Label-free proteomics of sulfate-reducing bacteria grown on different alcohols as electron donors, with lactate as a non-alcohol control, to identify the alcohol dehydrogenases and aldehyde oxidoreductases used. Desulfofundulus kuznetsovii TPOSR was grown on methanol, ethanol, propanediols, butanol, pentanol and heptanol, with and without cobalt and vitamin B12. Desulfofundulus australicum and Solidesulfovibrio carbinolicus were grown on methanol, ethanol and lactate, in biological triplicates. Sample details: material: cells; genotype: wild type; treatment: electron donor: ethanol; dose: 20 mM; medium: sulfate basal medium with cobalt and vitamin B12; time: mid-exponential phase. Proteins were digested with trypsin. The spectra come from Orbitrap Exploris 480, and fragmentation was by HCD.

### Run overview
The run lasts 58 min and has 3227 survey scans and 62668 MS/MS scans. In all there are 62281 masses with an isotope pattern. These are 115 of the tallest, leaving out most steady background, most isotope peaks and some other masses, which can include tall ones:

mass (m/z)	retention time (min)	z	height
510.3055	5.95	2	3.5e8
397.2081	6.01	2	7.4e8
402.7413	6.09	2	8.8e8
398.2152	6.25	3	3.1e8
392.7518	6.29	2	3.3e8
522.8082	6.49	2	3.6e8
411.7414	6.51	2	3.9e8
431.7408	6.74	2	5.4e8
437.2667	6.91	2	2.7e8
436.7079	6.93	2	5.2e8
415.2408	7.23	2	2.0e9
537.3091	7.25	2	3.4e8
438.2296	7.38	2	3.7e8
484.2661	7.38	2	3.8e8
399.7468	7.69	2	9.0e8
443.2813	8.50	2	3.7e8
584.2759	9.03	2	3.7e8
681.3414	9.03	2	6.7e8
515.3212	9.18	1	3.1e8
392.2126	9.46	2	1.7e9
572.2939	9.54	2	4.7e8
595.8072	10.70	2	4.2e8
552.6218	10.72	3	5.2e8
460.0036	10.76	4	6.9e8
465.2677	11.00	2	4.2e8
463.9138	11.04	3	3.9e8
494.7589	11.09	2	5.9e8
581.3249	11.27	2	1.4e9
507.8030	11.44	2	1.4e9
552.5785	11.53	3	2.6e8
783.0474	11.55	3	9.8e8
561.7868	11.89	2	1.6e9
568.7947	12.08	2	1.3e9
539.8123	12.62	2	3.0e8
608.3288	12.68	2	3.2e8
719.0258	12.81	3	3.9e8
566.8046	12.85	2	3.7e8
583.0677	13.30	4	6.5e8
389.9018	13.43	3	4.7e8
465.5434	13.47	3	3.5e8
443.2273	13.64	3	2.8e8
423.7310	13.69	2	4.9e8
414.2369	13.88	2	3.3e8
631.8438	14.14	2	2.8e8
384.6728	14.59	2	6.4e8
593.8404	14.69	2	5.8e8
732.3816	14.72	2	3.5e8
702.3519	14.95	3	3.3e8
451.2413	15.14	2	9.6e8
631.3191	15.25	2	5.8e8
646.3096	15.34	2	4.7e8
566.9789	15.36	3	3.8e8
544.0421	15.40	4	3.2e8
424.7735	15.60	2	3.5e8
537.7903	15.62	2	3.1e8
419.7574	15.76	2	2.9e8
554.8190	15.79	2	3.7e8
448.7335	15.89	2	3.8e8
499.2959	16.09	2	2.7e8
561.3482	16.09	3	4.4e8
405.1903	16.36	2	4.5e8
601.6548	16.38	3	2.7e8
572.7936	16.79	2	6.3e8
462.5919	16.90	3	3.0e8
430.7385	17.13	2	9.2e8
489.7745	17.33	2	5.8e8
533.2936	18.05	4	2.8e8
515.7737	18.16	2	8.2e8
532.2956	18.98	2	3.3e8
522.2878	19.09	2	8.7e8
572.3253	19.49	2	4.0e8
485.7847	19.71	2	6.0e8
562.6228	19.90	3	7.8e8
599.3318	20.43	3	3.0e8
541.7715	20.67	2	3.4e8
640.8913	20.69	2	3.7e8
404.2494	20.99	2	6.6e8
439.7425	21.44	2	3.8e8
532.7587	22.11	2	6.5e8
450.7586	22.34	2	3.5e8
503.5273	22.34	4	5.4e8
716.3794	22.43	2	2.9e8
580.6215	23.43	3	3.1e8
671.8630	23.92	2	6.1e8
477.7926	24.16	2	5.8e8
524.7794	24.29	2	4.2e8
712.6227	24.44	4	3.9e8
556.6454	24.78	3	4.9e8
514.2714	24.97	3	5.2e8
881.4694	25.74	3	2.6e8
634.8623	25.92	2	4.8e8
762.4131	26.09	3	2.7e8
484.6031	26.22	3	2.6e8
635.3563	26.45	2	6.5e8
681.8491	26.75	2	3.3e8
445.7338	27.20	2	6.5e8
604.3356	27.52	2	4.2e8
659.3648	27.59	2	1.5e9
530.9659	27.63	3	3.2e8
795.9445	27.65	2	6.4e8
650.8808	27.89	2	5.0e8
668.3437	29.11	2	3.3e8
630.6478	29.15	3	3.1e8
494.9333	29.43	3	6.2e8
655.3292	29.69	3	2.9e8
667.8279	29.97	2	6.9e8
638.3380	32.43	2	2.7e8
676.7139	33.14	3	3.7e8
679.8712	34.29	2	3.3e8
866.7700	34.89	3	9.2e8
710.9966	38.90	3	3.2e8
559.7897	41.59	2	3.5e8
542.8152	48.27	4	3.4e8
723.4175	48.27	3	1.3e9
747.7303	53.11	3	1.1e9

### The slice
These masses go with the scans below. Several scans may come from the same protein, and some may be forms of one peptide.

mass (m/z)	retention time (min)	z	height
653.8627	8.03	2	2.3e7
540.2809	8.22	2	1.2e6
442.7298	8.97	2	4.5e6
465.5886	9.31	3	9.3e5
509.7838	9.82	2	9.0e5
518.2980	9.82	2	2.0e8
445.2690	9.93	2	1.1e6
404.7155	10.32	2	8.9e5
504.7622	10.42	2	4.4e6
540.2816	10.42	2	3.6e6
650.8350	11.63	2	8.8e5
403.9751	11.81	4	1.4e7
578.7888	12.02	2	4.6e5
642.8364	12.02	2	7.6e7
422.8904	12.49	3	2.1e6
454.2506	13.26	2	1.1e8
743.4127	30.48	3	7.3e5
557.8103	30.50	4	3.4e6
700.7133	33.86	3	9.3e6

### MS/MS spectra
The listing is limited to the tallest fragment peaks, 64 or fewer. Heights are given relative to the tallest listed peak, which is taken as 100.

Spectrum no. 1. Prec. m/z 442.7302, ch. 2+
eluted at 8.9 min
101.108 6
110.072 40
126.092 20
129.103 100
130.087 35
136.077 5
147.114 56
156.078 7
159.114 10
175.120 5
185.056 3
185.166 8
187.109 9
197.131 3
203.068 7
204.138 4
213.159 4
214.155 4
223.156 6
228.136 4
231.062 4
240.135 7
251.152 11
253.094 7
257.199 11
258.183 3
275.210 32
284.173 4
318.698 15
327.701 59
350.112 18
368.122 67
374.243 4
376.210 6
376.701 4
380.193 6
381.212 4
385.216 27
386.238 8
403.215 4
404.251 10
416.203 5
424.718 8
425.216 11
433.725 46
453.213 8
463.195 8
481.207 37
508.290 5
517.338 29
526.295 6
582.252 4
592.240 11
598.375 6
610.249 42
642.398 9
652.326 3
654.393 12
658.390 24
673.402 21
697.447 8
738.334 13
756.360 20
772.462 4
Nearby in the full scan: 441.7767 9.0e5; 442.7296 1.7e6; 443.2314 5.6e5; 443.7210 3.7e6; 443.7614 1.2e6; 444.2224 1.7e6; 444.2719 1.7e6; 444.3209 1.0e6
Rank 1: DDHLEKK - firm
Protein: Small ribosomal subunit protein uS19 (rpsS, A0A4P6I3I0, Solidesulfovibrio carbinolicus)
Interpreted peaks: y1 +K = 147.11 | y2 +K = 275.21 | y3 +E = 404.25 | y4 +L = 517.34 | y5 +H = 654.39 | y5 2+ = 327.70 | y6 2+ +D = 385.22 | b2 +DD = 231.06 | b3 +H = 368.12 | b4 +L = 481.21 | b5 +E = 610.25 | y1-H2O = 129.10 | y1-NH3 = 130.09 | y2-H2O = 257.20 | y2-NH3 = 258.18 | y3-H2O = 386.24 | y5-H2O 2+ = 318.70 | y6-H2O 2+ = 376.21 | y6-NH3 2+ = 376.70 | b3-H2O = 350.11 | b4-H2O = 463.20 | b5-H2O = 592.24 | a2 = 203.07 | a4 = 453.21 | a5 = 582.25 | prec-H2O 2+ = 433.73 | int(HL-CO) = 223.16 | int(HL) = 251.15 | int(DH) = 253.09 | int(HLE) = 380.19 | int(HLEK) = 508.29 | imm. K = 101.11 | imm. H = 110.07

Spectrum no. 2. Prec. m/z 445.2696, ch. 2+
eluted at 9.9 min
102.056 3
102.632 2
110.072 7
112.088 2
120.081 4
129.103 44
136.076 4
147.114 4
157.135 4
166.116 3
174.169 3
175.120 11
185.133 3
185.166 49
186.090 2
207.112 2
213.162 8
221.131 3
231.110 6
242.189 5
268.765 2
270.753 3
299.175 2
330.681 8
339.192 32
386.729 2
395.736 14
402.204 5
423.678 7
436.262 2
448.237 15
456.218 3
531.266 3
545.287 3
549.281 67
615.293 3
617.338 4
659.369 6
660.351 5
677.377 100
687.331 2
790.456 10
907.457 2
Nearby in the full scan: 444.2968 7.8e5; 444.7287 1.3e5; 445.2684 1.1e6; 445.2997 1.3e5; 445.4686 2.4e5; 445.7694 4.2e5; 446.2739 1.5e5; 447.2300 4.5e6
Rank 1: VIKTWSR - firm
Protein: Small ribosomal subunit protein uS19 (rpsS, A0A4P6I3I0, Solidesulfovibrio carbinolicus)
Interpreted peaks: y1 +R = 175.12 | y3 +WS = 448.24 | y4 +T = 549.28 | y5 +K = 677.38 | y5 2+ = 339.19 | y6 +I = 790.46 | y6 2+ = 395.74 | b2 +VI = 213.16 | y4-H2O = 531.27 | y5-H2O = 659.37 | y5-NH3 = 660.35 | y5-NH3 2+ = 330.68 | y6-H2O 2+ = 386.73 | a2 = 185.17 | prec-H2O 2+ = 436.26 | int(IK) = 242.19 | imm. R-NH3 = 112.09

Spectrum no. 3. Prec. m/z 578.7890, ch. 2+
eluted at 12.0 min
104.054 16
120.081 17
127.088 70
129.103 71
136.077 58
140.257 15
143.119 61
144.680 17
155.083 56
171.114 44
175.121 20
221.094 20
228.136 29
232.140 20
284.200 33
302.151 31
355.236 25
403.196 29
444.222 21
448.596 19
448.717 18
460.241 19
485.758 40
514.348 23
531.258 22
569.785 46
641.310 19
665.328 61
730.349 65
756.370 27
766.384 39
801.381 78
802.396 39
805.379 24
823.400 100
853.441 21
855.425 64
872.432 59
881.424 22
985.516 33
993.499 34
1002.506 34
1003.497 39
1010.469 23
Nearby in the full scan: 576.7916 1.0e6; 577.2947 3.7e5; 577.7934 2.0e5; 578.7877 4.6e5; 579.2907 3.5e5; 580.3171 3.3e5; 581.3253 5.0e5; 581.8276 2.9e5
Rank 1: GPFVDDHLEK - fair
Protein: Small ribosomal subunit protein uS19 (rpsS, A0A4P6I3I0, Solidesulfovibrio carbinolicus), if the peptide is right
Interpreted peaks: y6 = 756.37 | y7 +V = 855.43 | y8 +F = 1002.51 | b2 +GP = 155.08 | b3 +F = 302.15 | b8 = 881.42 | b9 +E = 1010.47 | y1-H2O = 129.10 | a2 = 127.09 | prec-H2O 2+ = 569.79 | imm. F = 120.08

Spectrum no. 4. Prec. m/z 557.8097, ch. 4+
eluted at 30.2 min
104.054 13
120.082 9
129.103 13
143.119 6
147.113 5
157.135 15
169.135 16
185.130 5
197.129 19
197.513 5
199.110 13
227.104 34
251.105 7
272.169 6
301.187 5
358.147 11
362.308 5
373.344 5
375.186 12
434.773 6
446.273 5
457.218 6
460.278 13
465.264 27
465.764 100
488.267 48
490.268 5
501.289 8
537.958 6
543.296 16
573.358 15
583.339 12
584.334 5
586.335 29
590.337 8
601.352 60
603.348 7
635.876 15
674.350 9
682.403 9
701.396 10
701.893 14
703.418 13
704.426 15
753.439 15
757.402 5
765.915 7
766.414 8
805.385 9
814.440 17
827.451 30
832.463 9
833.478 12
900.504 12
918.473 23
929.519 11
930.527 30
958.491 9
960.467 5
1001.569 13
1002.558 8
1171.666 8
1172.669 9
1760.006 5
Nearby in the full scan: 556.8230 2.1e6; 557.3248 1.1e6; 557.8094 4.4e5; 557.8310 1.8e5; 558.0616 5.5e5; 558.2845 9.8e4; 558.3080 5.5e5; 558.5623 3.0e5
Rank 1: RSMILPEMVGLTFAVHNGKK - firm
Protein: Small ribosomal subunit protein uS19 (rpsS, A0A4P6I3I0, Solidesulfovibrio carbinolicus)
Interpreted peaks: y1 +K = 147.11 | y4 +NGK = 446.27 | y5 +H = 583.34 | y6 +V = 682.40 | y7 +A = 753.44 | y8 +F = 900.50 | y9 +T = 1001.57 | y9 2+ = 501.29 | y11 +GL = 1171.67 | y11 2+ = 586.34 | y12 2+ +V = 635.88 | y13 2+ +M = 701.40 | y14 2+ +E = 765.92 | y15 2+ +P = 814.44 | y15 3+ = 543.30 | b3 +RSM = 375.19 | b4 +I = 488.27 | b5 +L = 601.35 | b7 +PE = 827.45 | b8 +M = 958.49 | y1-H2O = 129.10 | y14-NH3 2+ = 757.40 | b5-NH3 = 584.33 | a5 = 573.36 | int(PE-CO) = 199.11 | int(PE) = 227.10 | int(PEM) = 358.15 | imm. M = 104.05 | imm. F = 120.08 | y13 2+ iso1 = 701.89 | y14 2+ iso1 = 766.41 | y11 iso1 = 1172.67

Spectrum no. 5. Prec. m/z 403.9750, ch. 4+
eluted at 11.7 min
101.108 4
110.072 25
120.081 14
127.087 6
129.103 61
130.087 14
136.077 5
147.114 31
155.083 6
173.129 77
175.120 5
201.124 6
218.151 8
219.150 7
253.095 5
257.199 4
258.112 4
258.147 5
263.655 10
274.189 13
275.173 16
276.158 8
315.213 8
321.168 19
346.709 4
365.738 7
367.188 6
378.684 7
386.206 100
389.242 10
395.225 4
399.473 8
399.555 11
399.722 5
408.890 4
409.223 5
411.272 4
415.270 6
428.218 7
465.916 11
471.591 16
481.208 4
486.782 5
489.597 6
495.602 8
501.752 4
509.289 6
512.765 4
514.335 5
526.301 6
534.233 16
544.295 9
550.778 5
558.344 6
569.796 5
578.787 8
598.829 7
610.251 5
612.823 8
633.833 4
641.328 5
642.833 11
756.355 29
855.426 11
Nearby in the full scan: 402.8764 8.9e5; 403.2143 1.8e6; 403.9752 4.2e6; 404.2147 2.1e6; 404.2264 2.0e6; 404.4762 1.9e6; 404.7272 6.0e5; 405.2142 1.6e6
Rank 1: SLKKGPFVDDHLEK - firm
Protein: Small ribosomal subunit protein uS19 (rpsS, A0A4P6I3I0, Solidesulfovibrio carbinolicus)
Interpreted peaks: y1 +K = 147.11 | y2 +E = 276.16 | y3 +L = 389.24 | y4 +H = 526.30 | y4 2+ = 263.66 | y5 +D = 641.33 | y5 2+ = 321.17 | y6 +D = 756.36 | y6 2+ = 378.68 | y7 +V = 855.43 | y7 2+ = 428.22 | y8 2+ +F = 501.75 | y9 3+ +P = 367.19 | y10 2+ +G = 578.79 | y11 2+ +K = 642.83 | y12 3+ +K = 471.59 | y13 3+ +L = 509.29 | b2 +SL = 201.12 | b5 +KKG = 514.34 | b9 2+ = 486.78 | b10 2+ +D = 544.30 | b11 2+ +H = 612.82 | b11 3+ = 408.89 | b13 3+ +LE = 489.60 | y1-H2O = 129.10 | y1-NH3 = 130.09 | y2-H2O = 258.15 | y11-H2O 2+ = 633.83 | a2 = 173.13 | prec-H2O 4+ = 399.47 | prec-NH3 4+ = 399.72 | int(GP-CO) = 127.09 | int(GP) = 155.08 | int(DH) = 253.10 | int(KK) = 257.20 | int(KKGP) = 411.27 | int(DDHL) = 481.21 | imm. K = 101.11 | imm. H = 110.07 | imm. F = 120.08 | b11 3+ iso1 = 409.22

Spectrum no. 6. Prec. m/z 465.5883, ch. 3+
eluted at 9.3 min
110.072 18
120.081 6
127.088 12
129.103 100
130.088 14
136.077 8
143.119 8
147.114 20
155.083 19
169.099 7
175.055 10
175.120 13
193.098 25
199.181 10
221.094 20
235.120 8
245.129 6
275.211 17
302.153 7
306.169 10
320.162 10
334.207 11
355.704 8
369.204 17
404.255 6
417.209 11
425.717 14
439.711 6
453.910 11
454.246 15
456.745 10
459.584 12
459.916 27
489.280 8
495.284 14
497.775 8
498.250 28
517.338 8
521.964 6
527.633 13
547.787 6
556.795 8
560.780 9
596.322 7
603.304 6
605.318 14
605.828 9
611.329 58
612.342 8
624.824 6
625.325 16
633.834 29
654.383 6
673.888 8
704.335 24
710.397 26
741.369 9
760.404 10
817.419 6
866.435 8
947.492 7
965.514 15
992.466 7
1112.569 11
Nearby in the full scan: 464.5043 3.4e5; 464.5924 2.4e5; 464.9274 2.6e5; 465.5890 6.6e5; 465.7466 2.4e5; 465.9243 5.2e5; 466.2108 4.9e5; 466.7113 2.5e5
Rank 1: KGPFVD[Dehydrated]DHLEKK - tentative; KGPFVDD[Dehydrated]HLEKK - tentative
Protein: Small ribosomal subunit protein uS19 (rpsS, A0A4P6I3I0, Solidesulfovibrio carbinolicus)
Interpreted peaks, assuming the first: y1 +K = 147.11 | y2 +K = 275.21 | y3 +E = 404.26 | y4 +L = 517.34 | y5 +H = 654.38 | y7 +D[Dehydrated]D = 866.44 | y8 +V = 965.51 | y9 +F = 1112.57 | y9 2+ = 556.80 | y10 2+ +P = 605.32 | y11 2+ +G = 633.83 | b7 = 741.37 | b8 2+ +H = 439.71 | b10 2+ +LE = 560.78 | b11 2+ +K = 624.82 | y1-H2O = 129.10 | y1-NH3 = 130.09 | y8-H2O = 947.49 | y9-H2O 2+ = 547.79 | y10-H2O 2+ = 596.32 | y11-NH3 2+ = 625.33 | b2-NH3 = 169.10 | prec-H2O 3+ = 459.58 | prec-NH3 3+ = 459.92 | int(GPF) = 302.15 | imm. H = 110.07 | imm. F = 120.08

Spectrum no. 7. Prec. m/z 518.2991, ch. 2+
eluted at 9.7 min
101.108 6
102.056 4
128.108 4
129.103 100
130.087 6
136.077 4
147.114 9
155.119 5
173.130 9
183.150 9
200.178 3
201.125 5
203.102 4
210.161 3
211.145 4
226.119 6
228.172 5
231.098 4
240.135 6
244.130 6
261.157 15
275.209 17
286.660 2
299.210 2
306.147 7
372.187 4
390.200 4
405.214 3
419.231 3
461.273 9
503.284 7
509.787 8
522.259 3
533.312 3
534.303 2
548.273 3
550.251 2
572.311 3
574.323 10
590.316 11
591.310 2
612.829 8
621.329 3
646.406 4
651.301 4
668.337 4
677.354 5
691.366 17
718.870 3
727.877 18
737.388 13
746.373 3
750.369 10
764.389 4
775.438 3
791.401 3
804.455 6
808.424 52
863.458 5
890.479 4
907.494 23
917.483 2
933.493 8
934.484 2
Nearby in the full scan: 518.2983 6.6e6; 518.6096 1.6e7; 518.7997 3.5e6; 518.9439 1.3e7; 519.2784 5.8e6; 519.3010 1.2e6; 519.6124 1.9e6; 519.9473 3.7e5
Rank 1: KVAYALENK - firm
Protein: Small ribosomal subunit protein uS19 (rpsS, A0A4P6I3I0, Solidesulfovibrio carbinolicus)
Interpreted peaks: y1 +K = 147.11 | y2 +N = 261.16 | y3 +E = 390.20 | y4 +L = 503.28 | y5 +A = 574.32 | y6 +Y = 737.39 | y7 +A = 808.42 | y8 +V = 907.49 | b2 +KV = 228.17 | b3 +A = 299.21 | b5 +YA = 533.31 | b7 +LE = 775.44 | y1-H2O = 129.10 | y1-NH3 = 130.09 | y2-NH3 = 244.13 | y3-H2O = 372.19 | y7-NH3 = 791.40 | b2-H2O = 210.16 | b2-NH3 = 211.15 | a1 = 101.11 | a2 = 200.18 | prec-NH3 2+ = 509.79 | int(AYA) = 306.15 | int(VAYA) = 405.21 | int(AYAL) = 419.23 | imm. E = 102.06 | imm. Y = 136.08
Likely co-fragmented peptide: VTEKYELTEADKK, charge 3, m/z 518.61; its peaks: b2 = 201.13 | y2 = 275.21 | y4 = 461.27 | y5 = 590.32 | b5 = 621.33 | y6 = 691.37 | b6 = 750.37 | y7 = 804.46 | b7 = 863.46 | y8 = 933.49

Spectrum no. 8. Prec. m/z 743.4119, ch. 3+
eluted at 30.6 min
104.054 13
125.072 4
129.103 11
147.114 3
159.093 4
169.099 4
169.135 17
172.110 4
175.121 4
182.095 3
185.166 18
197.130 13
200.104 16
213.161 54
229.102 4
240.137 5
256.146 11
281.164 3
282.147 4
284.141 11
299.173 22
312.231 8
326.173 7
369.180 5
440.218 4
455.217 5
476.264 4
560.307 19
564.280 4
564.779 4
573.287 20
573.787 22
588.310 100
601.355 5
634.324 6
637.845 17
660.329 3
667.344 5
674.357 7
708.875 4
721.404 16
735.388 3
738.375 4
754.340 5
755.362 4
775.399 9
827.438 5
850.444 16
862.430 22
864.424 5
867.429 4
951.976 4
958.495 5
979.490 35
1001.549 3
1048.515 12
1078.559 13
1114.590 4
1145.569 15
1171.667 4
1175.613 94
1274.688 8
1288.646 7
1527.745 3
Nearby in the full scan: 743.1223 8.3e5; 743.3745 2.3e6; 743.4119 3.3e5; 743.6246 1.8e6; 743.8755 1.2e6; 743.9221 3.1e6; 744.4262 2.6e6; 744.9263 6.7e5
The same neutral mass as scan 4, in a different charge state and at about the same time. The peaks in common include scan 4's b5, b7, b8, y1, y9 and y11.
Rank 1: RSMILPEMVGLTFAVHNGKK - good
Protein: Small ribosomal subunit protein uS19 (rpsS, A0A4P6I3I0, Solidesulfovibrio carbinolicus)
Interpreted peaks: y1 +K = 147.11 | y9 = 1001.55 | y11 +GL = 1171.67 | b5 = 601.36 | b7 +PE = 827.44 | b8 +M = 958.50 | b10 +VG = 1114.59 | y1-H2O = 129.10 | imm. M = 104.05
Likely co-fragmented peptide: QAVPAAEAANELKTPMMAPWSTNPNTTK, charge 4, m/z 743.12; its peaks: b2 = 200.10 | b3 = 299.17 | y5 = 560.31 | b7 = 667.34 | y6 = 674.36 | y7 = 775.40 | y8 = 862.43 | y9 = 1048.52 | y10 = 1145.57

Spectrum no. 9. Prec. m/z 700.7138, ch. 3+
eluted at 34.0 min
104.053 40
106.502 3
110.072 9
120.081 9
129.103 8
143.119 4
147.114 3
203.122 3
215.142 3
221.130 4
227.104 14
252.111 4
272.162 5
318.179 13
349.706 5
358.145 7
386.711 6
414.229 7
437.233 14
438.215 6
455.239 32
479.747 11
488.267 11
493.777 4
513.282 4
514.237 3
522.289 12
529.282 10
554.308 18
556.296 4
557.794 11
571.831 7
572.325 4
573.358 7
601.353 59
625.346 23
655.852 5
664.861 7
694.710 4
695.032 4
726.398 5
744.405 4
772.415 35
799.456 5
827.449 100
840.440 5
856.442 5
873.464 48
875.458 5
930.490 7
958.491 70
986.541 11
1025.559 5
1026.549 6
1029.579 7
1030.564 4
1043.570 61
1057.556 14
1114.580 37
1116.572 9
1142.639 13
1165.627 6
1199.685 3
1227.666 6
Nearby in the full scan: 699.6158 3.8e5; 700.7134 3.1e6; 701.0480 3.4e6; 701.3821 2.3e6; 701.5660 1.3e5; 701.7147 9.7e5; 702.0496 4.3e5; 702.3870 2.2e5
Against scan 4, this peptide measures about 128.09 Da lighter. The peaks in common include scan 4's b4, b5, b7, b8 and y1. Shifted by that mass: that scan's y4 to 318.18 (y3 here), y5 to 455.24 (y4 here), y6 to 554.31 (y5 here), y7 to 625.35 (y6 here), y8 to 772.42 (y7 here).
Rank 1: RSMILPEMVGLTFAVHNGK - firm
Protein: Small ribosomal subunit protein uS19 (rpsS, A0A4P6I3I0, Solidesulfovibrio carbinolicus)
Interpreted peaks: y1 +K = 147.11 | y3 +NG = 318.18 | y4 +H = 455.24 | y5 +V = 554.31 | y6 +A = 625.35 | y7 +F = 772.42 | y7 2+ = 386.71 | y8 +T = 873.46 | y8 2+ = 437.23 | y9 +L = 986.54 | y9 2+ = 493.78 | y10 +G = 1043.57 | y10 2+ = 522.29 | y11 +V = 1142.64 | b4 = 488.27 | b5 +L = 601.35 | b6 2+ +P = 349.71 | b7 +E = 827.45 | b7 2+ = 414.23 | b8 +M = 958.49 | b8 2+ = 479.75 | b9 +V = 1057.56 | b9 2+ = 529.28 | b10 +G = 1114.58 | b10 2+ = 557.79 | b11 +L = 1227.67 | b12 2+ +T = 664.86 | y1-H2O = 129.10 | y4-NH3 = 438.22 | y8-NH3 = 856.44 | y10-H2O = 1025.56 | y10-NH3 = 1026.55 | y10-H2O 2+ = 513.28 | b12-H2O 2+ = 655.85 | a5 = 573.36 | a7 = 799.46 | a8 = 930.49 | prec-H2O 3+ = 694.71 | prec-NH3 3+ = 695.03 | int(LT) = 215.14 | int(PE) = 227.10 | int(HN) = 252.11 | int(GLT) = 272.16 | int(PEM) = 358.15 | int(PEMVG) = 514.24 | imm. M = 104.05 | imm. H = 110.07 | imm. F = 120.08

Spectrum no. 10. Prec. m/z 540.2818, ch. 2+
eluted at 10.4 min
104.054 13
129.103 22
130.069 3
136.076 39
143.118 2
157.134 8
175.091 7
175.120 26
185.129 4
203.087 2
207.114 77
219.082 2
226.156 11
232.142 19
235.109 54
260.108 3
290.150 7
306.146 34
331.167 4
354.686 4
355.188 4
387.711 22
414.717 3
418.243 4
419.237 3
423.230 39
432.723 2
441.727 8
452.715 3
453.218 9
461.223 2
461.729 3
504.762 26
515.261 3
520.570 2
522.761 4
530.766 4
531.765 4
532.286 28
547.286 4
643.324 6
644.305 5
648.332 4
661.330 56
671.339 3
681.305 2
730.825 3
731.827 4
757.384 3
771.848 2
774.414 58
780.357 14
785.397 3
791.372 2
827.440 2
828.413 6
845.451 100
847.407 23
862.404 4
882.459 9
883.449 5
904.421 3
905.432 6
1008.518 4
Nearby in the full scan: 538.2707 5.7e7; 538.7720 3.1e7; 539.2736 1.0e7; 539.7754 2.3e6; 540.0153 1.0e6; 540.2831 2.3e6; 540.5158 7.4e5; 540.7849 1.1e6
Rank 1: AYALENKDR - firm
Protein: Small ribosomal subunit protein uS19 (rpsS, A0A4P6I3I0, Solidesulfovibrio carbinolicus)
Interpreted peaks: y1 +R = 175.12 | y2 +D = 290.15 | y3 +K = 418.24 | y4 +N = 532.29 | y5 +E = 661.33 | y5 2+ = 331.17 | y6 +L = 774.41 | y6 2+ = 387.71 | y7 +A = 845.45 | y7 2+ = 423.23 | y8 +Y = 1008.52 | y8 2+ = 504.76 | b2 +AY = 235.11 | b3 +A = 306.15 | y4-NH3 = 515.26 | y5-H2O = 643.32 | y6-NH3 = 757.38 | y7-H2O = 827.44 | y7-NH3 2+ = 414.72 | b6-H2O = 644.31 | a2 = 207.11 | prec-NH3 2+ = 531.77 | int(AL-CO) = 157.13 | int(AL) = 185.13 | imm. Y = 136.08

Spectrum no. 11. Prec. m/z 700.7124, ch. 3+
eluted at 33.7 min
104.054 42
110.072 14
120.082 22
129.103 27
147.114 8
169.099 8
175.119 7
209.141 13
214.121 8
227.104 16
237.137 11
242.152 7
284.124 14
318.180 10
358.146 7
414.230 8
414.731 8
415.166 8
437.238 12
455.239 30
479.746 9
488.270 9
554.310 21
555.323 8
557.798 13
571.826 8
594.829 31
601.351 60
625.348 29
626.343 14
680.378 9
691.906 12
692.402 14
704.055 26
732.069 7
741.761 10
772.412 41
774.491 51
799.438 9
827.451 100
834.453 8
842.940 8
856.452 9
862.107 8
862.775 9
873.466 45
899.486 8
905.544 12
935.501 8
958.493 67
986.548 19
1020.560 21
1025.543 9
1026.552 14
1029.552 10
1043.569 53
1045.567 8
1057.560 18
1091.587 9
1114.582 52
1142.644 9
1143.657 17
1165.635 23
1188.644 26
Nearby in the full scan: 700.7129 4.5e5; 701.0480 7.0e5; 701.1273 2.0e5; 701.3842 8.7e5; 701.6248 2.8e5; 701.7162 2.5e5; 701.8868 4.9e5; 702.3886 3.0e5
Same precursor as scan 9 and at about the same time. The peaks in common include scan 9's y5, y6, y7, y8, y8 2+, y9, y10 and y11.
Rank 1: RSMILPEMVGLTFAVHNGK - firm
Protein: Small ribosomal subunit protein uS19 (rpsS, A0A4P6I3I0, Solidesulfovibrio carbinolicus)
Interpreted peaks: y1 +K = 147.11 | y3 +NG = 318.18 | y4 +H = 455.24 | y5 +V = 554.31 | y6 +A = 625.35 | y7 +F = 772.41 | y8 +T = 873.47 | y8 2+ = 437.24 | y9 +L = 986.55 | y10 +G = 1043.57 | y11 +V = 1142.64 | y11 2+ = 571.83 | b4 = 488.27 | b5 +L = 601.35 | b7 +PE = 827.45 | b7 2+ = 414.23 | b8 +M = 958.49 | b8 2+ = 479.75 | b9 +V = 1057.56 | b10 +G = 1114.58 | b10 2+ = 557.80 | y1-H2O = 129.10 | y8-NH3 = 856.45 | y10-NH3 = 1026.55 | int(VH-CO) = 209.14 | int(PE) = 227.10 | int(VH) = 237.14 | int(PEM) = 358.15 | imm. M = 104.05 | imm. H = 110.07 | imm. F = 120.08 | b7 2+ iso1 = 414.73

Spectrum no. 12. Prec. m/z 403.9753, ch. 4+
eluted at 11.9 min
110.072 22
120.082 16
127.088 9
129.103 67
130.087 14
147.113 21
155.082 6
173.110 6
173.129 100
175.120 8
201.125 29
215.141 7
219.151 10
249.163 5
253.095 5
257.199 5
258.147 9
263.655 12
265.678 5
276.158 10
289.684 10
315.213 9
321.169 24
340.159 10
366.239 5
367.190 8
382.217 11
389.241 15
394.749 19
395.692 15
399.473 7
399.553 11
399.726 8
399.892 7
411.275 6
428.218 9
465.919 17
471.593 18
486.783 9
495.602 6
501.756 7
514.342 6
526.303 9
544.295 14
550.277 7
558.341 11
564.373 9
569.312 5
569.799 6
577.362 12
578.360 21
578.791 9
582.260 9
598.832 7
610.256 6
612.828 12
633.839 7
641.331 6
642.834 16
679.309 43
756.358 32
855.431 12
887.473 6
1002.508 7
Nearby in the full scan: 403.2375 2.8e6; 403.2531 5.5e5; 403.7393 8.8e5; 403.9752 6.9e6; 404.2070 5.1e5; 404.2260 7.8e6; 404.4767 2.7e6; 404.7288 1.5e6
The same precursor as scan 5 and at about the same time. The peaks in common include that scan's y6, y7, y7 2+, y8 2+, y9 3+, y10 2+, y11 2+ and y12 3+.
Rank 1: SLKKGPFVDDHLEK - firm
Protein: Small ribosomal subunit protein uS19 (rpsS, A0A4P6I3I0, Solidesulfovibrio carbinolicus)
Interpreted peaks: y1 +K = 147.11 | y2 +E = 276.16 | y3 +L = 389.24 | y4 +H = 526.30 | y4 2+ = 263.66 | y5 +D = 641.33 | y5 2+ = 321.17 | y6 +D = 756.36 | y7 +V = 855.43 | y7 2+ = 428.22 | y8 +F = 1002.51 | y8 2+ = 501.76 | y9 2+ +P = 550.28 | y9 3+ = 367.19 | y10 2+ +G = 578.79 | y11 2+ +K = 642.83 | y12 3+ +K = 471.59 | y13 4+ +L = 382.22 | b2 +SL = 201.13 | b5 +KKG = 514.34 | b9 2+ = 486.78 | b10 2+ +D = 544.30 | b11 2+ +H = 612.83 | y1-H2O = 129.10 | y1-NH3 = 130.09 | y2-H2O = 258.15 | y11-H2O 2+ = 633.84 | b5-NH3 2+ = 249.16 | a2 = 173.13 | prec-H2O 4+ = 399.47 | prec-NH3 4+ = 399.73 | int(GP-CO) = 127.09 | int(GP) = 155.08 | int(DH) = 253.10 | int(KK) = 257.20 | int(KKGP) = 411.28 | imm. H = 110.07 | imm. F = 120.08

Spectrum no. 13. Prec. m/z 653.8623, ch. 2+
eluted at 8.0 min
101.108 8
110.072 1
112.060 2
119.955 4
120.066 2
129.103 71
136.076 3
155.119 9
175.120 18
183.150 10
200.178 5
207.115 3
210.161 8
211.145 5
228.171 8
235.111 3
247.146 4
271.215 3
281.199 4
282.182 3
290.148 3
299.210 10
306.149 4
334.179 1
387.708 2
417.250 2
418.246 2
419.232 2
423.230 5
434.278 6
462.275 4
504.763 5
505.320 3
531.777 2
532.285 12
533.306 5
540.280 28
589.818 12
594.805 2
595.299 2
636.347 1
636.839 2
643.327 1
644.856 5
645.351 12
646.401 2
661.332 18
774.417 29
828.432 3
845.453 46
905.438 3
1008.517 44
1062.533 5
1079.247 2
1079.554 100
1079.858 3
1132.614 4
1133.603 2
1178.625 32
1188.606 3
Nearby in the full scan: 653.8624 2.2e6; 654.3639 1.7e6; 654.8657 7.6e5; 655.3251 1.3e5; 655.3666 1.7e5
Against scan 10, this peptide measures about 227.16 Da heavier. The peaks in common include scan 10's y4, y5, y6, y6 2+, y7, y7 2+, y8 and y8 2+. Moved by the same mass: scan 10's b2 to 462.28 (b4 here), b3 to 533.31 (b5 here).
Rank 1: KVAYALENKDR - firm
Protein: Small ribosomal subunit protein uS19 (rpsS, A0A4P6I3I0, Solidesulfovibrio carbinolicus)
Interpreted peaks: y1 +R = 175.12 | y2 +D = 290.15 | y3 +K = 418.25 | y4 +N = 532.29 | y5 +E = 661.33 | y6 +L = 774.42 | y6 2+ = 387.71 | y7 +A = 845.45 | y7 2+ = 423.23 | y8 +Y = 1008.52 | y8 2+ = 504.76 | y9 +A = 1079.55 | y9 2+ = 540.28 | y10 +V = 1178.63 | y10 2+ = 589.82 | b2 +KV = 228.17 | b3 +A = 299.21 | b4 +Y = 462.28 | b5 +A = 533.31 | b6 +L = 646.40 | b10 = 1132.61 | y7-NH3 = 828.43 | y9-NH3 = 1062.53 | b2-H2O = 210.16 | b2-NH3 = 211.15 | b3-H2O = 281.20 | b3-NH3 = 282.18 | a1 = 101.11 | a2 = 200.18 | a3 = 271.22 | a4 = 434.28 | a5 = 505.32 | prec-H2O 2+ = 644.86 | prec-NH3 2+ = 645.35 | int(AY-CO) = 207.12 | int(AY) = 235.11 | int(AYA) = 306.15 | int(VAY) = 334.18 | int(AYAL) = 419.23 | imm. Y = 136.08

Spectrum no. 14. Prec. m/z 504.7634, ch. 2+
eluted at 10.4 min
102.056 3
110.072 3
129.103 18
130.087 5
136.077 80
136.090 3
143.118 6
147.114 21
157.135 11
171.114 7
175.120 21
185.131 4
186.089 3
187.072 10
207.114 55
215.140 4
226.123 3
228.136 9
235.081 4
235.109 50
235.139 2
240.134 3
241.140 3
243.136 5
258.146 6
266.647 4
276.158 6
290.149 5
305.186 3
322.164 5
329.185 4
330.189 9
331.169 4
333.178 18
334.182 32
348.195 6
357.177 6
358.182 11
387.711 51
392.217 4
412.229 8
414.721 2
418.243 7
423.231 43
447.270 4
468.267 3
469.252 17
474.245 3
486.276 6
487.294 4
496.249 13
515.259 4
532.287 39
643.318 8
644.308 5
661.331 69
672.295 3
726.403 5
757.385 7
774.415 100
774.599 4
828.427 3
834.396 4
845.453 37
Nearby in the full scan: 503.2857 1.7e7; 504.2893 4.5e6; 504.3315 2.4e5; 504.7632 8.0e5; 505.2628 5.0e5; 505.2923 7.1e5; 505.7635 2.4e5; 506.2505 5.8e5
Against scan 10, this peptide measures about 71.04 Da lighter. The two peak together, so the shorter may have broken off the longer in the ion source. Recurring here: scan 10's y3, y4, y5, y5 2+, y6, y6 2+, y7 and y7 2+. Moved by the same mass: that scan's b3 to 235.11 (b2 here).
Rank 1: YALENKDR - firm
Protein: Small ribosomal subunit protein uS19 (rpsS, A0A4P6I3I0, Solidesulfovibrio carbinolicus)
Interpreted peaks: y1 +R = 175.12 | y2 +D = 290.15 | y3 +K = 418.24 | y4 +N = 532.29 | y4 2+ = 266.65 | y5 +E = 661.33 | y5 2+ = 331.17 | y6 +L = 774.42 | y6 2+ = 387.71 | y7 +A = 845.45 | y7 2+ = 423.23 | b2 +YA = 235.11 | b3 +L = 348.20 | b7 = 834.40 | y4-NH3 = 515.26 | y5-H2O = 643.32 | y5-NH3 = 644.31 | y5-H2O 2+ = 322.16 | y6-NH3 = 757.39 | y7-NH3 = 828.43 | y7-NH3 2+ = 414.72 | a2 = 207.11 | prec-NH3 2+ = 496.25 | int(AL-CO) = 157.14 | int(AL) = 185.13 | int(LE-CO) = 215.14 | int(LE) = 243.14 | int(LEN) = 357.18 | imm. E = 102.06 | imm. Y = 136.08

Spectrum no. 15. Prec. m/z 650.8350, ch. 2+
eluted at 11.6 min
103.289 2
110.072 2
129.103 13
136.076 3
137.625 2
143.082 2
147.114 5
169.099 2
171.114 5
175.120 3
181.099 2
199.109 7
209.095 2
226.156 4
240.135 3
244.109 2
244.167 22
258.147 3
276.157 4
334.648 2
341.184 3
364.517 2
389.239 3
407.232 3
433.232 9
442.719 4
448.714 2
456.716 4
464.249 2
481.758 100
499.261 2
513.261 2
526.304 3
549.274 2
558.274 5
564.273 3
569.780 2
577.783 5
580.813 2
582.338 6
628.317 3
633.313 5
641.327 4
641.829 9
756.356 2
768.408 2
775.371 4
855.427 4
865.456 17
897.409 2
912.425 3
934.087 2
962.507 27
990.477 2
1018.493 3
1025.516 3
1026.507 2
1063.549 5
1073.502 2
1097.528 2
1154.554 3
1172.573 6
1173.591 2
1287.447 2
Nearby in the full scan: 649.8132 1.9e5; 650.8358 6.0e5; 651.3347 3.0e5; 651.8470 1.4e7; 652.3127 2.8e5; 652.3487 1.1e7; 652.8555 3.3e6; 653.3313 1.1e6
Compared with scan 5, this peptide measures about 312.22 Da lighter. Shared peaks include scan 5's y1, y2, y3, y4, y5, y6 and y7. Shifted by that mass, divided by the ion's charge: scan 5's b11 2+ to 456.72 (b8 2+ here).
Rank 1: KGP[Oxidation]FVDDHLEK - tentative
Protein: Small ribosomal subunit protein uS19 (rpsS, A0A4P6I3I0, Solidesulfovibrio carbinolicus), if the peptide is right
Interpreted peaks: y1 +K = 147.11 | y2 +E = 276.16 | y3 +L = 389.24 | y4 +H = 526.30 | y5 +D = 641.33 | y6 +D = 756.36 | y7 +V = 855.43 | y9 2+ +P[Oxidation]F = 558.27 | y10 +G = 1172.57 | b7 = 775.37 | b8 +H = 912.43 | b8 2+ = 456.72 | b9 +L = 1025.52 | b9 2+ = 513.26 | b10 +E = 1154.55 | b10 2+ = 577.78 | y1-H2O = 129.10 | y2-H2O = 258.15 | y9-H2O = 1097.53 | y9-H2O 2+ = 549.27 | b2-NH3 = 169.10 | prec-H2O 2+ = 641.83 | imm. H = 110.07

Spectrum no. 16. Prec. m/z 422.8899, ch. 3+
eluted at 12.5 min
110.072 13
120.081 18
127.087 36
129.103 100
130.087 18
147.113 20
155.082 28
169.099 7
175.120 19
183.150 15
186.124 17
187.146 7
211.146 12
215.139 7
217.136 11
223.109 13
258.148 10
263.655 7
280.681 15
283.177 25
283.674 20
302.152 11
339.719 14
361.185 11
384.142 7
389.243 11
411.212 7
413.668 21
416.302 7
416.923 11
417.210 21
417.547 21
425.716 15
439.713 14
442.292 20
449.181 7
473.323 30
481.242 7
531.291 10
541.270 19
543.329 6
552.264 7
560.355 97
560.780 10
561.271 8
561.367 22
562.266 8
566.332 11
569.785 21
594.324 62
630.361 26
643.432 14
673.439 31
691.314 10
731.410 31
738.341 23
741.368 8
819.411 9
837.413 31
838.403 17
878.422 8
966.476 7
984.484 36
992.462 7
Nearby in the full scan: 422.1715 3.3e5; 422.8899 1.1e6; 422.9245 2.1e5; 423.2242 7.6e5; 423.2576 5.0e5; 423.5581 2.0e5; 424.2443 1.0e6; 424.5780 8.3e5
Rank 1: KGPFVD[Dehydrated]DHLEK - tentative; KGPFVDD[Dehydrated]HLEK - tentative
Protein: Small ribosomal subunit protein uS19 (rpsS, A0A4P6I3I0, Solidesulfovibrio carbinolicus)
Interpreted peaks, assuming the first: y1 +K = 147.11 | y3 +LE = 389.24 | y4 2+ +H = 263.66 | y6 +D[Dehydrated]D = 738.34 | y7 +V = 837.41 | y8 +F = 984.48 | y9 2+ +P = 541.27 | y9 3+ = 361.19 | y10 2+ +G = 569.79 | b2 +KG = 186.12 | b3 +P = 283.18 | b7 = 741.37 | b8 +H = 878.42 | b8 2+ = 439.71 | b10 2+ +LE = 560.78 | y1-H2O = 129.10 | y1-NH3 = 130.09 | y2-H2O = 258.15 | y7-H2O = 819.41 | y8-H2O = 966.48 | y10-NH3 2+ = 561.27 | b2-NH3 = 169.10 | b10-NH3 2+ = 552.26 | prec-NH3 3+ = 417.21 | int(GPF) = 302.15 | int(VD[Dehydrated]DH) = 449.18 | imm. H = 110.07 | imm. F = 120.08 | prec-NH3 3+ iso1 = 417.55

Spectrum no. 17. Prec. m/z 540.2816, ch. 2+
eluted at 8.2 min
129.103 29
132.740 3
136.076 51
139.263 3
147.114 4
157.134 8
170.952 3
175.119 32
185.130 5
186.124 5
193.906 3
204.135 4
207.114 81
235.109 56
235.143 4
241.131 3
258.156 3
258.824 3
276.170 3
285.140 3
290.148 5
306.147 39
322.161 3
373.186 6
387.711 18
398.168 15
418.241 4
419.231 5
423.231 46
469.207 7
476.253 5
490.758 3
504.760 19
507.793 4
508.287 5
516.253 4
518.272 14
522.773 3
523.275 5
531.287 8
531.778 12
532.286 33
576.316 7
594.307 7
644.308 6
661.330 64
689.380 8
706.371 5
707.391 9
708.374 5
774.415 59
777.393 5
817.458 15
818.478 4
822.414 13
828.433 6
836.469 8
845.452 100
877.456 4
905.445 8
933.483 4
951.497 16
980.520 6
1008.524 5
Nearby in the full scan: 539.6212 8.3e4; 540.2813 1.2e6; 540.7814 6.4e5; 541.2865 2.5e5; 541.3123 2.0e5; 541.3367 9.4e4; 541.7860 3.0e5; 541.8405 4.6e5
Same precursor as scan 10, but 2 min earlier. Recurring here: that scan's y4, y5, y6, y6 2+, y7, y7 2+, y8 and y8 2+.
Rank 1: AYALENKDR - firm
Protein: Small ribosomal subunit protein uS19 (rpsS, A0A4P6I3I0, Solidesulfovibrio carbinolicus)
Interpreted peaks: y1 +R = 175.12 | y2 +D = 290.15 | y3 +K = 418.24 | y4 +N = 532.29 | y5 +E = 661.33 | y6 +L = 774.42 | y6 2+ = 387.71 | y7 +A = 845.45 | y7 2+ = 423.23 | y8 +Y = 1008.52 | y8 2+ = 504.76 | b2 +AY = 235.11 | b3 +A = 306.15 | b4 +L = 419.23 | b8 = 905.45 | y5-H2O 2+ = 322.16 | y7-NH3 = 828.43 | b6-H2O = 644.31 | a2 = 207.11 | int(AL-CO) = 157.13 | int(AL) = 185.13 | imm. Y = 136.08

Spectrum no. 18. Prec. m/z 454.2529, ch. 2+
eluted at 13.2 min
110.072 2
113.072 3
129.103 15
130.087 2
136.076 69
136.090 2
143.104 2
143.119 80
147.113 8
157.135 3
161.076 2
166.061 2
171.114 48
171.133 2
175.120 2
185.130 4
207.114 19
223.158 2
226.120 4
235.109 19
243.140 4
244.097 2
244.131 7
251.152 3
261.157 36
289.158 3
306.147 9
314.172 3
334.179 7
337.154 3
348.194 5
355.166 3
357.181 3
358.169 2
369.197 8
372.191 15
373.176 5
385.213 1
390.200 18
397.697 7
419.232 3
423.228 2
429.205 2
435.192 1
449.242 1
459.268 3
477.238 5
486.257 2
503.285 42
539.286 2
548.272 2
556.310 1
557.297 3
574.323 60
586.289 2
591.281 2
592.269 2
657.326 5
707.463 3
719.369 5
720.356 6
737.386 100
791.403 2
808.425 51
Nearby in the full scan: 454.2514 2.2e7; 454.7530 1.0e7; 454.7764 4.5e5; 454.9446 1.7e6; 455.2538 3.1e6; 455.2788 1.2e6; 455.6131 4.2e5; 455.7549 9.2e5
Relative to scan 7, the neutral mass is about 128.09 Da lighter. Recurring here: that scan's y1, y2, y3, y4, y5, y6 and y7. Moved by the same mass: scan 7's b3 to 171.11 (b2 here).
Rank 1: VAYALENK - firm
Protein: Small ribosomal subunit protein uS19 (rpsS, A0A4P6I3I0, Solidesulfovibrio carbinolicus)
Interpreted peaks: y1 +K = 147.11 | y2 +N = 261.16 | y3 +E = 390.20 | y4 +L = 503.29 | y5 +A = 574.32 | y6 +Y = 737.39 | y6 2+ = 369.20 | y7 +A = 808.43 | b2 +VA = 171.11 | b3 +Y = 334.18 | y1-H2O = 129.10 | y1-NH3 = 130.09 | y2-NH3 = 244.13 | y3-H2O = 372.19 | y3-NH3 = 373.18 | y4-NH3 = 486.26 | y4-H2O 2+ = 243.14 | y5-H2O = 556.31 | y5-NH3 = 557.30 | y6-H2O = 719.37 | y6-NH3 = 720.36 | y7-NH3 = 791.40 | a2 = 143.12 | int(AL-CO) = 157.14 | int(AL) = 185.13 | int(AY-CO) = 207.11 | int(AY) = 235.11 | int(AYA) = 306.15 | int(ALE) = 314.17 | int(YAL) = 348.19 | int(LEN) = 357.18 | int(AYAL) = 419.23 | int(YALE) = 477.24 | imm. Y = 136.08

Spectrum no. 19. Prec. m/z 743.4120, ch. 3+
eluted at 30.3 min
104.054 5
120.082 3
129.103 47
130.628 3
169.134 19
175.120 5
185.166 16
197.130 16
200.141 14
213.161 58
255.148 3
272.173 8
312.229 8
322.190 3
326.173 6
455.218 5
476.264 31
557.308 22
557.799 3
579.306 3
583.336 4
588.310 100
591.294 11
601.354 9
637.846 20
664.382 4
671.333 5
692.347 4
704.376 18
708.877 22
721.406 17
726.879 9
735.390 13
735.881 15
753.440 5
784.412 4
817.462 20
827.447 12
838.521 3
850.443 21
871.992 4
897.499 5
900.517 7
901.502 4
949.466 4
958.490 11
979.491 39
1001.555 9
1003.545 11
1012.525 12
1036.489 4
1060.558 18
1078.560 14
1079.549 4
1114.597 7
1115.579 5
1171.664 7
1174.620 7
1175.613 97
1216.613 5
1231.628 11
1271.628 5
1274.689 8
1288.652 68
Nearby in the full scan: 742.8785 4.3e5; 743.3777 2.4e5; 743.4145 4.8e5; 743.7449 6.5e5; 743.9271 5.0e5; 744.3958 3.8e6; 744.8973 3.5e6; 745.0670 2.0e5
The same precursor as scan 8 and at about the same time. The peaks in common include scan 8's b5, b7, b8, y9 and y11.
Rank 1: RSMILPEMVGLTFAVHNGKK - good
Protein: Small ribosomal subunit protein uS19 (rpsS, A0A4P6I3I0, Solidesulfovibrio carbinolicus)
Interpreted peaks: y5 = 583.34 | y7 +AV = 753.44 | y8 +F = 900.52 | y9 +T = 1001.56 | y11 +GL = 1171.66 | b5 = 601.35 | b7 +PE = 827.45 | b8 +M = 958.49 | b10 2+ +VG = 557.80 | y1-H2O = 129.10 | imm. M = 104.05 | imm. F = 120.08
Likely co-fragmented peptide: AKGGNGWLLDGFPR, charge 2, m/z 744.40; its peaks: y1 = 175.12 | b2 = 200.14 | y2 = 272.17 | y4 = 476.26 | y5 = 591.29 | b7 = 671.33 | y6 = 704.38 | b8 = 784.41 | y7 = 817.46 | b9 = 897.50 | y8 = 1003.55 | b10 = 1012.53 | y9 = 1060.56 | b12 = 1216.61 | y11 = 1231.63 | y12 = 1288.65

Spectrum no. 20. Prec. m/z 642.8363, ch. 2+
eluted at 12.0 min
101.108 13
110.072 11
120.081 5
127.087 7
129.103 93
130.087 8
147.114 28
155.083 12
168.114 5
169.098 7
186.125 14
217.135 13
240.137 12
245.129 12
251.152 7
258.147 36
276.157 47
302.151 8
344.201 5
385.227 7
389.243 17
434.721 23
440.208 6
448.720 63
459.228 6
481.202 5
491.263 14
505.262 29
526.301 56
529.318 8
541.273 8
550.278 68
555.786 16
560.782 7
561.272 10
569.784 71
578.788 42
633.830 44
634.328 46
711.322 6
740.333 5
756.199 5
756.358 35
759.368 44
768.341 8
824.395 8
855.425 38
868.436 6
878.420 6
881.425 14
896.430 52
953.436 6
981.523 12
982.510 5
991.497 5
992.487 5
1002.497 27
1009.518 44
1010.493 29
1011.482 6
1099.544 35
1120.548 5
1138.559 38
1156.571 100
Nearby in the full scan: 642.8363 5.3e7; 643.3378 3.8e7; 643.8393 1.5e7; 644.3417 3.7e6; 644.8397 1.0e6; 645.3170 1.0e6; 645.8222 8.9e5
Relative to scan 5, the neutral mass is about 328.21 Da lighter. The peaks in common include scan 5's y1, y2, y3, y4, y6, y7 and y10 2+. Moved by the same mass, divided by the ion's charge: scan 5's b5 to 186.13 (b2 here), b11 2+ to 448.72 (b8 2+ here).
Rank 1: KGPFVDDHLEK - firm
Protein: Small ribosomal subunit protein uS19 (rpsS, A0A4P6I3I0, Solidesulfovibrio carbinolicus)
Interpreted peaks: y1 +K = 147.11 | y2 +E = 276.16 | y3 +L = 389.24 | y4 +H = 526.30 | y6 +DD = 756.36 | y7 +V = 855.43 | y8 +F = 1002.50 | y9 +P = 1099.54 | y9 2+ = 550.28 | y10 +G = 1156.57 | y10 2+ = 578.79 | b2 +KG = 186.13 | b5 +PFV = 529.32 | b7 +DD = 759.37 | b8 +H = 896.43 | b8 2+ = 448.72 | b9 +L = 1009.52 | b9 2+ = 505.26 | b10 +E = 1138.56 | b10 2+ = 569.78 | y1-H2O = 129.10 | y1-NH3 = 130.09 | y2-H2O = 258.15 | y9-H2O 2+ = 541.27 | b2-H2O = 168.11 | b2-NH3 = 169.10 | b8-H2O = 878.42 | b8-NH3 2+ = 440.21 | b9-H2O = 991.50 | b9-NH3 = 992.49 | b10-H2O = 1120.55 | b10-H2O 2+ = 560.78 | b10-NH3 2+ = 561.27 | a1 = 101.11 | a8 = 868.44 | a9 = 981.52 | prec-H2O 2+ = 633.83 | prec-NH3 2+ = 634.33 | int(GP-CO) = 127.09 | int(GP) = 155.08 | int(PF-CO) = 217.14 | int(PF) = 245.13 | int(HL) = 251.15 | int(GPF) = 302.15 | int(PFV) = 344.20 | int(PFVD) = 459.23 | imm. H = 110.07 | imm. F = 120.08

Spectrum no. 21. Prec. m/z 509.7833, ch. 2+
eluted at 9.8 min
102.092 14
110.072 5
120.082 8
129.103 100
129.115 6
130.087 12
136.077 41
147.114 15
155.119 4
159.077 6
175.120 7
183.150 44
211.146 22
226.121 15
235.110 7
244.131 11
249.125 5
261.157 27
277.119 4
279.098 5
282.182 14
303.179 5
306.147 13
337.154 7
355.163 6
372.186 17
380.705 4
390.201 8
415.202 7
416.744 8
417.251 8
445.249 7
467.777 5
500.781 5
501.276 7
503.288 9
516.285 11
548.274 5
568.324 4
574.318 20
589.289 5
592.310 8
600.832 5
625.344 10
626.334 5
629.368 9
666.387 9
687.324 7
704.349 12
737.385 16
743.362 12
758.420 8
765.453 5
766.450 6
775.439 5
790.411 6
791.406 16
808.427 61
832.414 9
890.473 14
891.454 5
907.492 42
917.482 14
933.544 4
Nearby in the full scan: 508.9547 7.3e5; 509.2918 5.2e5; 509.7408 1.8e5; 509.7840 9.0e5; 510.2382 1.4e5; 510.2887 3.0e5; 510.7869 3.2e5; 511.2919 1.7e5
Rank 1: unidentified

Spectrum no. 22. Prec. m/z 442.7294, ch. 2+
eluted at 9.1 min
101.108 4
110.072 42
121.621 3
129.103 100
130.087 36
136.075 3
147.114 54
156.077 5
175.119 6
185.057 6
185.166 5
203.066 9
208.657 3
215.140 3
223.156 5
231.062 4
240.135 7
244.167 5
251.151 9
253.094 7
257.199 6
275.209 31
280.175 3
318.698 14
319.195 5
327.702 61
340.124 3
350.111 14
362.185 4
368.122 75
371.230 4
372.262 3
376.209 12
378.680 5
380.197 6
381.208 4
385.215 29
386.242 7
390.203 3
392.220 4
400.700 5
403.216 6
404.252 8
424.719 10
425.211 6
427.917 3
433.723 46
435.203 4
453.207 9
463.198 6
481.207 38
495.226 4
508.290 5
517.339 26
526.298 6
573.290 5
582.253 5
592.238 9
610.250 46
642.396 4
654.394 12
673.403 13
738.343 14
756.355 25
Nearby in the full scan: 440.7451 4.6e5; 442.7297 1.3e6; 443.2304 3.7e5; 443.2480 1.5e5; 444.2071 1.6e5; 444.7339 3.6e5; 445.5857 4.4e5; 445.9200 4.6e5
Same precursor as scan 1 and at about the same time. Shared peaks include that scan's b5, y1, y2, y3, y4, y5, y5 2+ and y6 2+.
Rank 1: DDHLEKK - firm
Protein: Small ribosomal subunit protein uS19 (rpsS, A0A4P6I3I0, Solidesulfovibrio carbinolicus)
Interpreted peaks: y1 +K = 147.11 | y2 +K = 275.21 | y3 +E = 404.25 | y4 +L = 517.34 | y5 +H = 654.39 | y5 2+ = 327.70 | y6 2+ +D = 385.22 | b2 +DD = 231.06 | b3 +H = 368.12 | b4 +L = 481.21 | b5 +E = 610.25 | b6 +K = 738.34 | y1-H2O = 129.10 | y1-NH3 = 130.09 | y2-H2O = 257.20 | y3-H2O = 386.24 | y5-H2O 2+ = 318.70 | y6-H2O 2+ = 376.21 | b3-H2O = 350.11 | b4-H2O = 463.20 | b5-H2O = 592.24 | a2 = 203.07 | a3 = 340.12 | a5 = 582.25 | prec-H2O 2+ = 433.72 | int(HL-CO) = 223.16 | int(HL) = 251.15 | int(DH) = 253.09 | int(HLE-H2O) = 362.19 | int(LEK) = 371.23 | int(HLE) = 380.20 | int(HLEK) = 508.29 | imm. K = 101.11 | imm. H = 110.07

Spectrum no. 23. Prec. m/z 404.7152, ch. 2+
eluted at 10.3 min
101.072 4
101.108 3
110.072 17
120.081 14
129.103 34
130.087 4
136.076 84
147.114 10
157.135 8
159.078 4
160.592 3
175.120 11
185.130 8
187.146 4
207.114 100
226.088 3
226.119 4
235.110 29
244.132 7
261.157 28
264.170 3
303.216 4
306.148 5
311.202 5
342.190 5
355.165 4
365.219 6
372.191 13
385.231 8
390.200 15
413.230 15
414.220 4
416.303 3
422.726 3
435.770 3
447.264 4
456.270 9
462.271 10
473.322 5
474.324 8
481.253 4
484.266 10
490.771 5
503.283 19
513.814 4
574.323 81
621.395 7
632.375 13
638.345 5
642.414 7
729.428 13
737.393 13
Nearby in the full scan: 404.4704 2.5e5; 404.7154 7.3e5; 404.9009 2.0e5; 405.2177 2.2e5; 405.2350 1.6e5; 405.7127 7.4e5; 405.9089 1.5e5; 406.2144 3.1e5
Compared with scan 18, the neutral mass is about 99.08 Da lighter. Recurring here: scan 18's y1, y2, y3, y4, y5 and y6. Moved by the same mass: scan 18's b3 to 235.11 (b2 here).
Rank 1: AYALENK - firm
Protein: Small ribosomal subunit protein uS19 (rpsS, A0A4P6I3I0, Solidesulfovibrio carbinolicus)
Interpreted peaks: y1 +K = 147.11 | y2 +N = 261.16 | y3 +E = 390.20 | y4 +L = 503.28 | y5 +A = 574.32 | y6 +Y = 737.39 | b2 +AY = 235.11 | b3 +A = 306.15 | y1-H2O = 129.10 | y1-NH3 = 130.09 | y2-NH3 = 244.13 | y3-H2O = 372.19 | a2 = 207.11 | int(AL-CO) = 157.14 | int(AL) = 185.13 | imm. K = 101.11 | imm. Y = 136.08

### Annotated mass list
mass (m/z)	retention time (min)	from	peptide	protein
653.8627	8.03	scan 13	KVAYALENKDR	rpsS
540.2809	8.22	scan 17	AYALENKDR	rpsS
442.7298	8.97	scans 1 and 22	DDHLEKK	rpsS
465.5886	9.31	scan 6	KGPFVD[Dehydrated]DHLEKK (site uncertain)	rpsS
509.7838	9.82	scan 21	unknown	-
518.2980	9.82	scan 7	KVAYALENK	rpsS
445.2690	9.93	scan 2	VIKTWSR	rpsS
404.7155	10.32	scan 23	AYALENK	rpsS
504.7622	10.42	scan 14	YALENKDR	rpsS
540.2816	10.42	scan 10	AYALENKDR	rpsS
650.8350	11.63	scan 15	KGP[Oxidation]FVDDHLEK (uncertain)	rpsS, if the peptide is right
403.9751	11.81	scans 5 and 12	SLKKGPFVDDHLEK	rpsS
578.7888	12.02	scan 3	GPFVDDHLEK (uncertain)	rpsS, if the peptide is right
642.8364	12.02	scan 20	KGPFVDDHLEK	rpsS
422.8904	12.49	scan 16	KGPFVD[Dehydrated]DHLEK (site uncertain)	rpsS
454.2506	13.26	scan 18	VAYALENK	rpsS
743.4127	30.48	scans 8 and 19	RSMILPEMVGLTFAVHNGKK	rpsS
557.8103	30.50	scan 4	RSMILPEMVGLTFAVHNGKK	rpsS
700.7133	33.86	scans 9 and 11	RSMILPEMVGLTFAVHNGK	rpsS

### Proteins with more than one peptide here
- Scans 1, 2, 4, 5, 6, 7, 8, 9, 10, 11, 12, 13, 14, 16, 17, 18, 19, 20, 22 and 23: 13 peptides of Small ribosomal subunit protein uS19 (rpsS, A0A4P6I3I0, Solidesulfovibrio carbinolicus). These scans cover residues 4-28 and 30-56 of its 93 residues. Scans 3 and 15 may belong here too.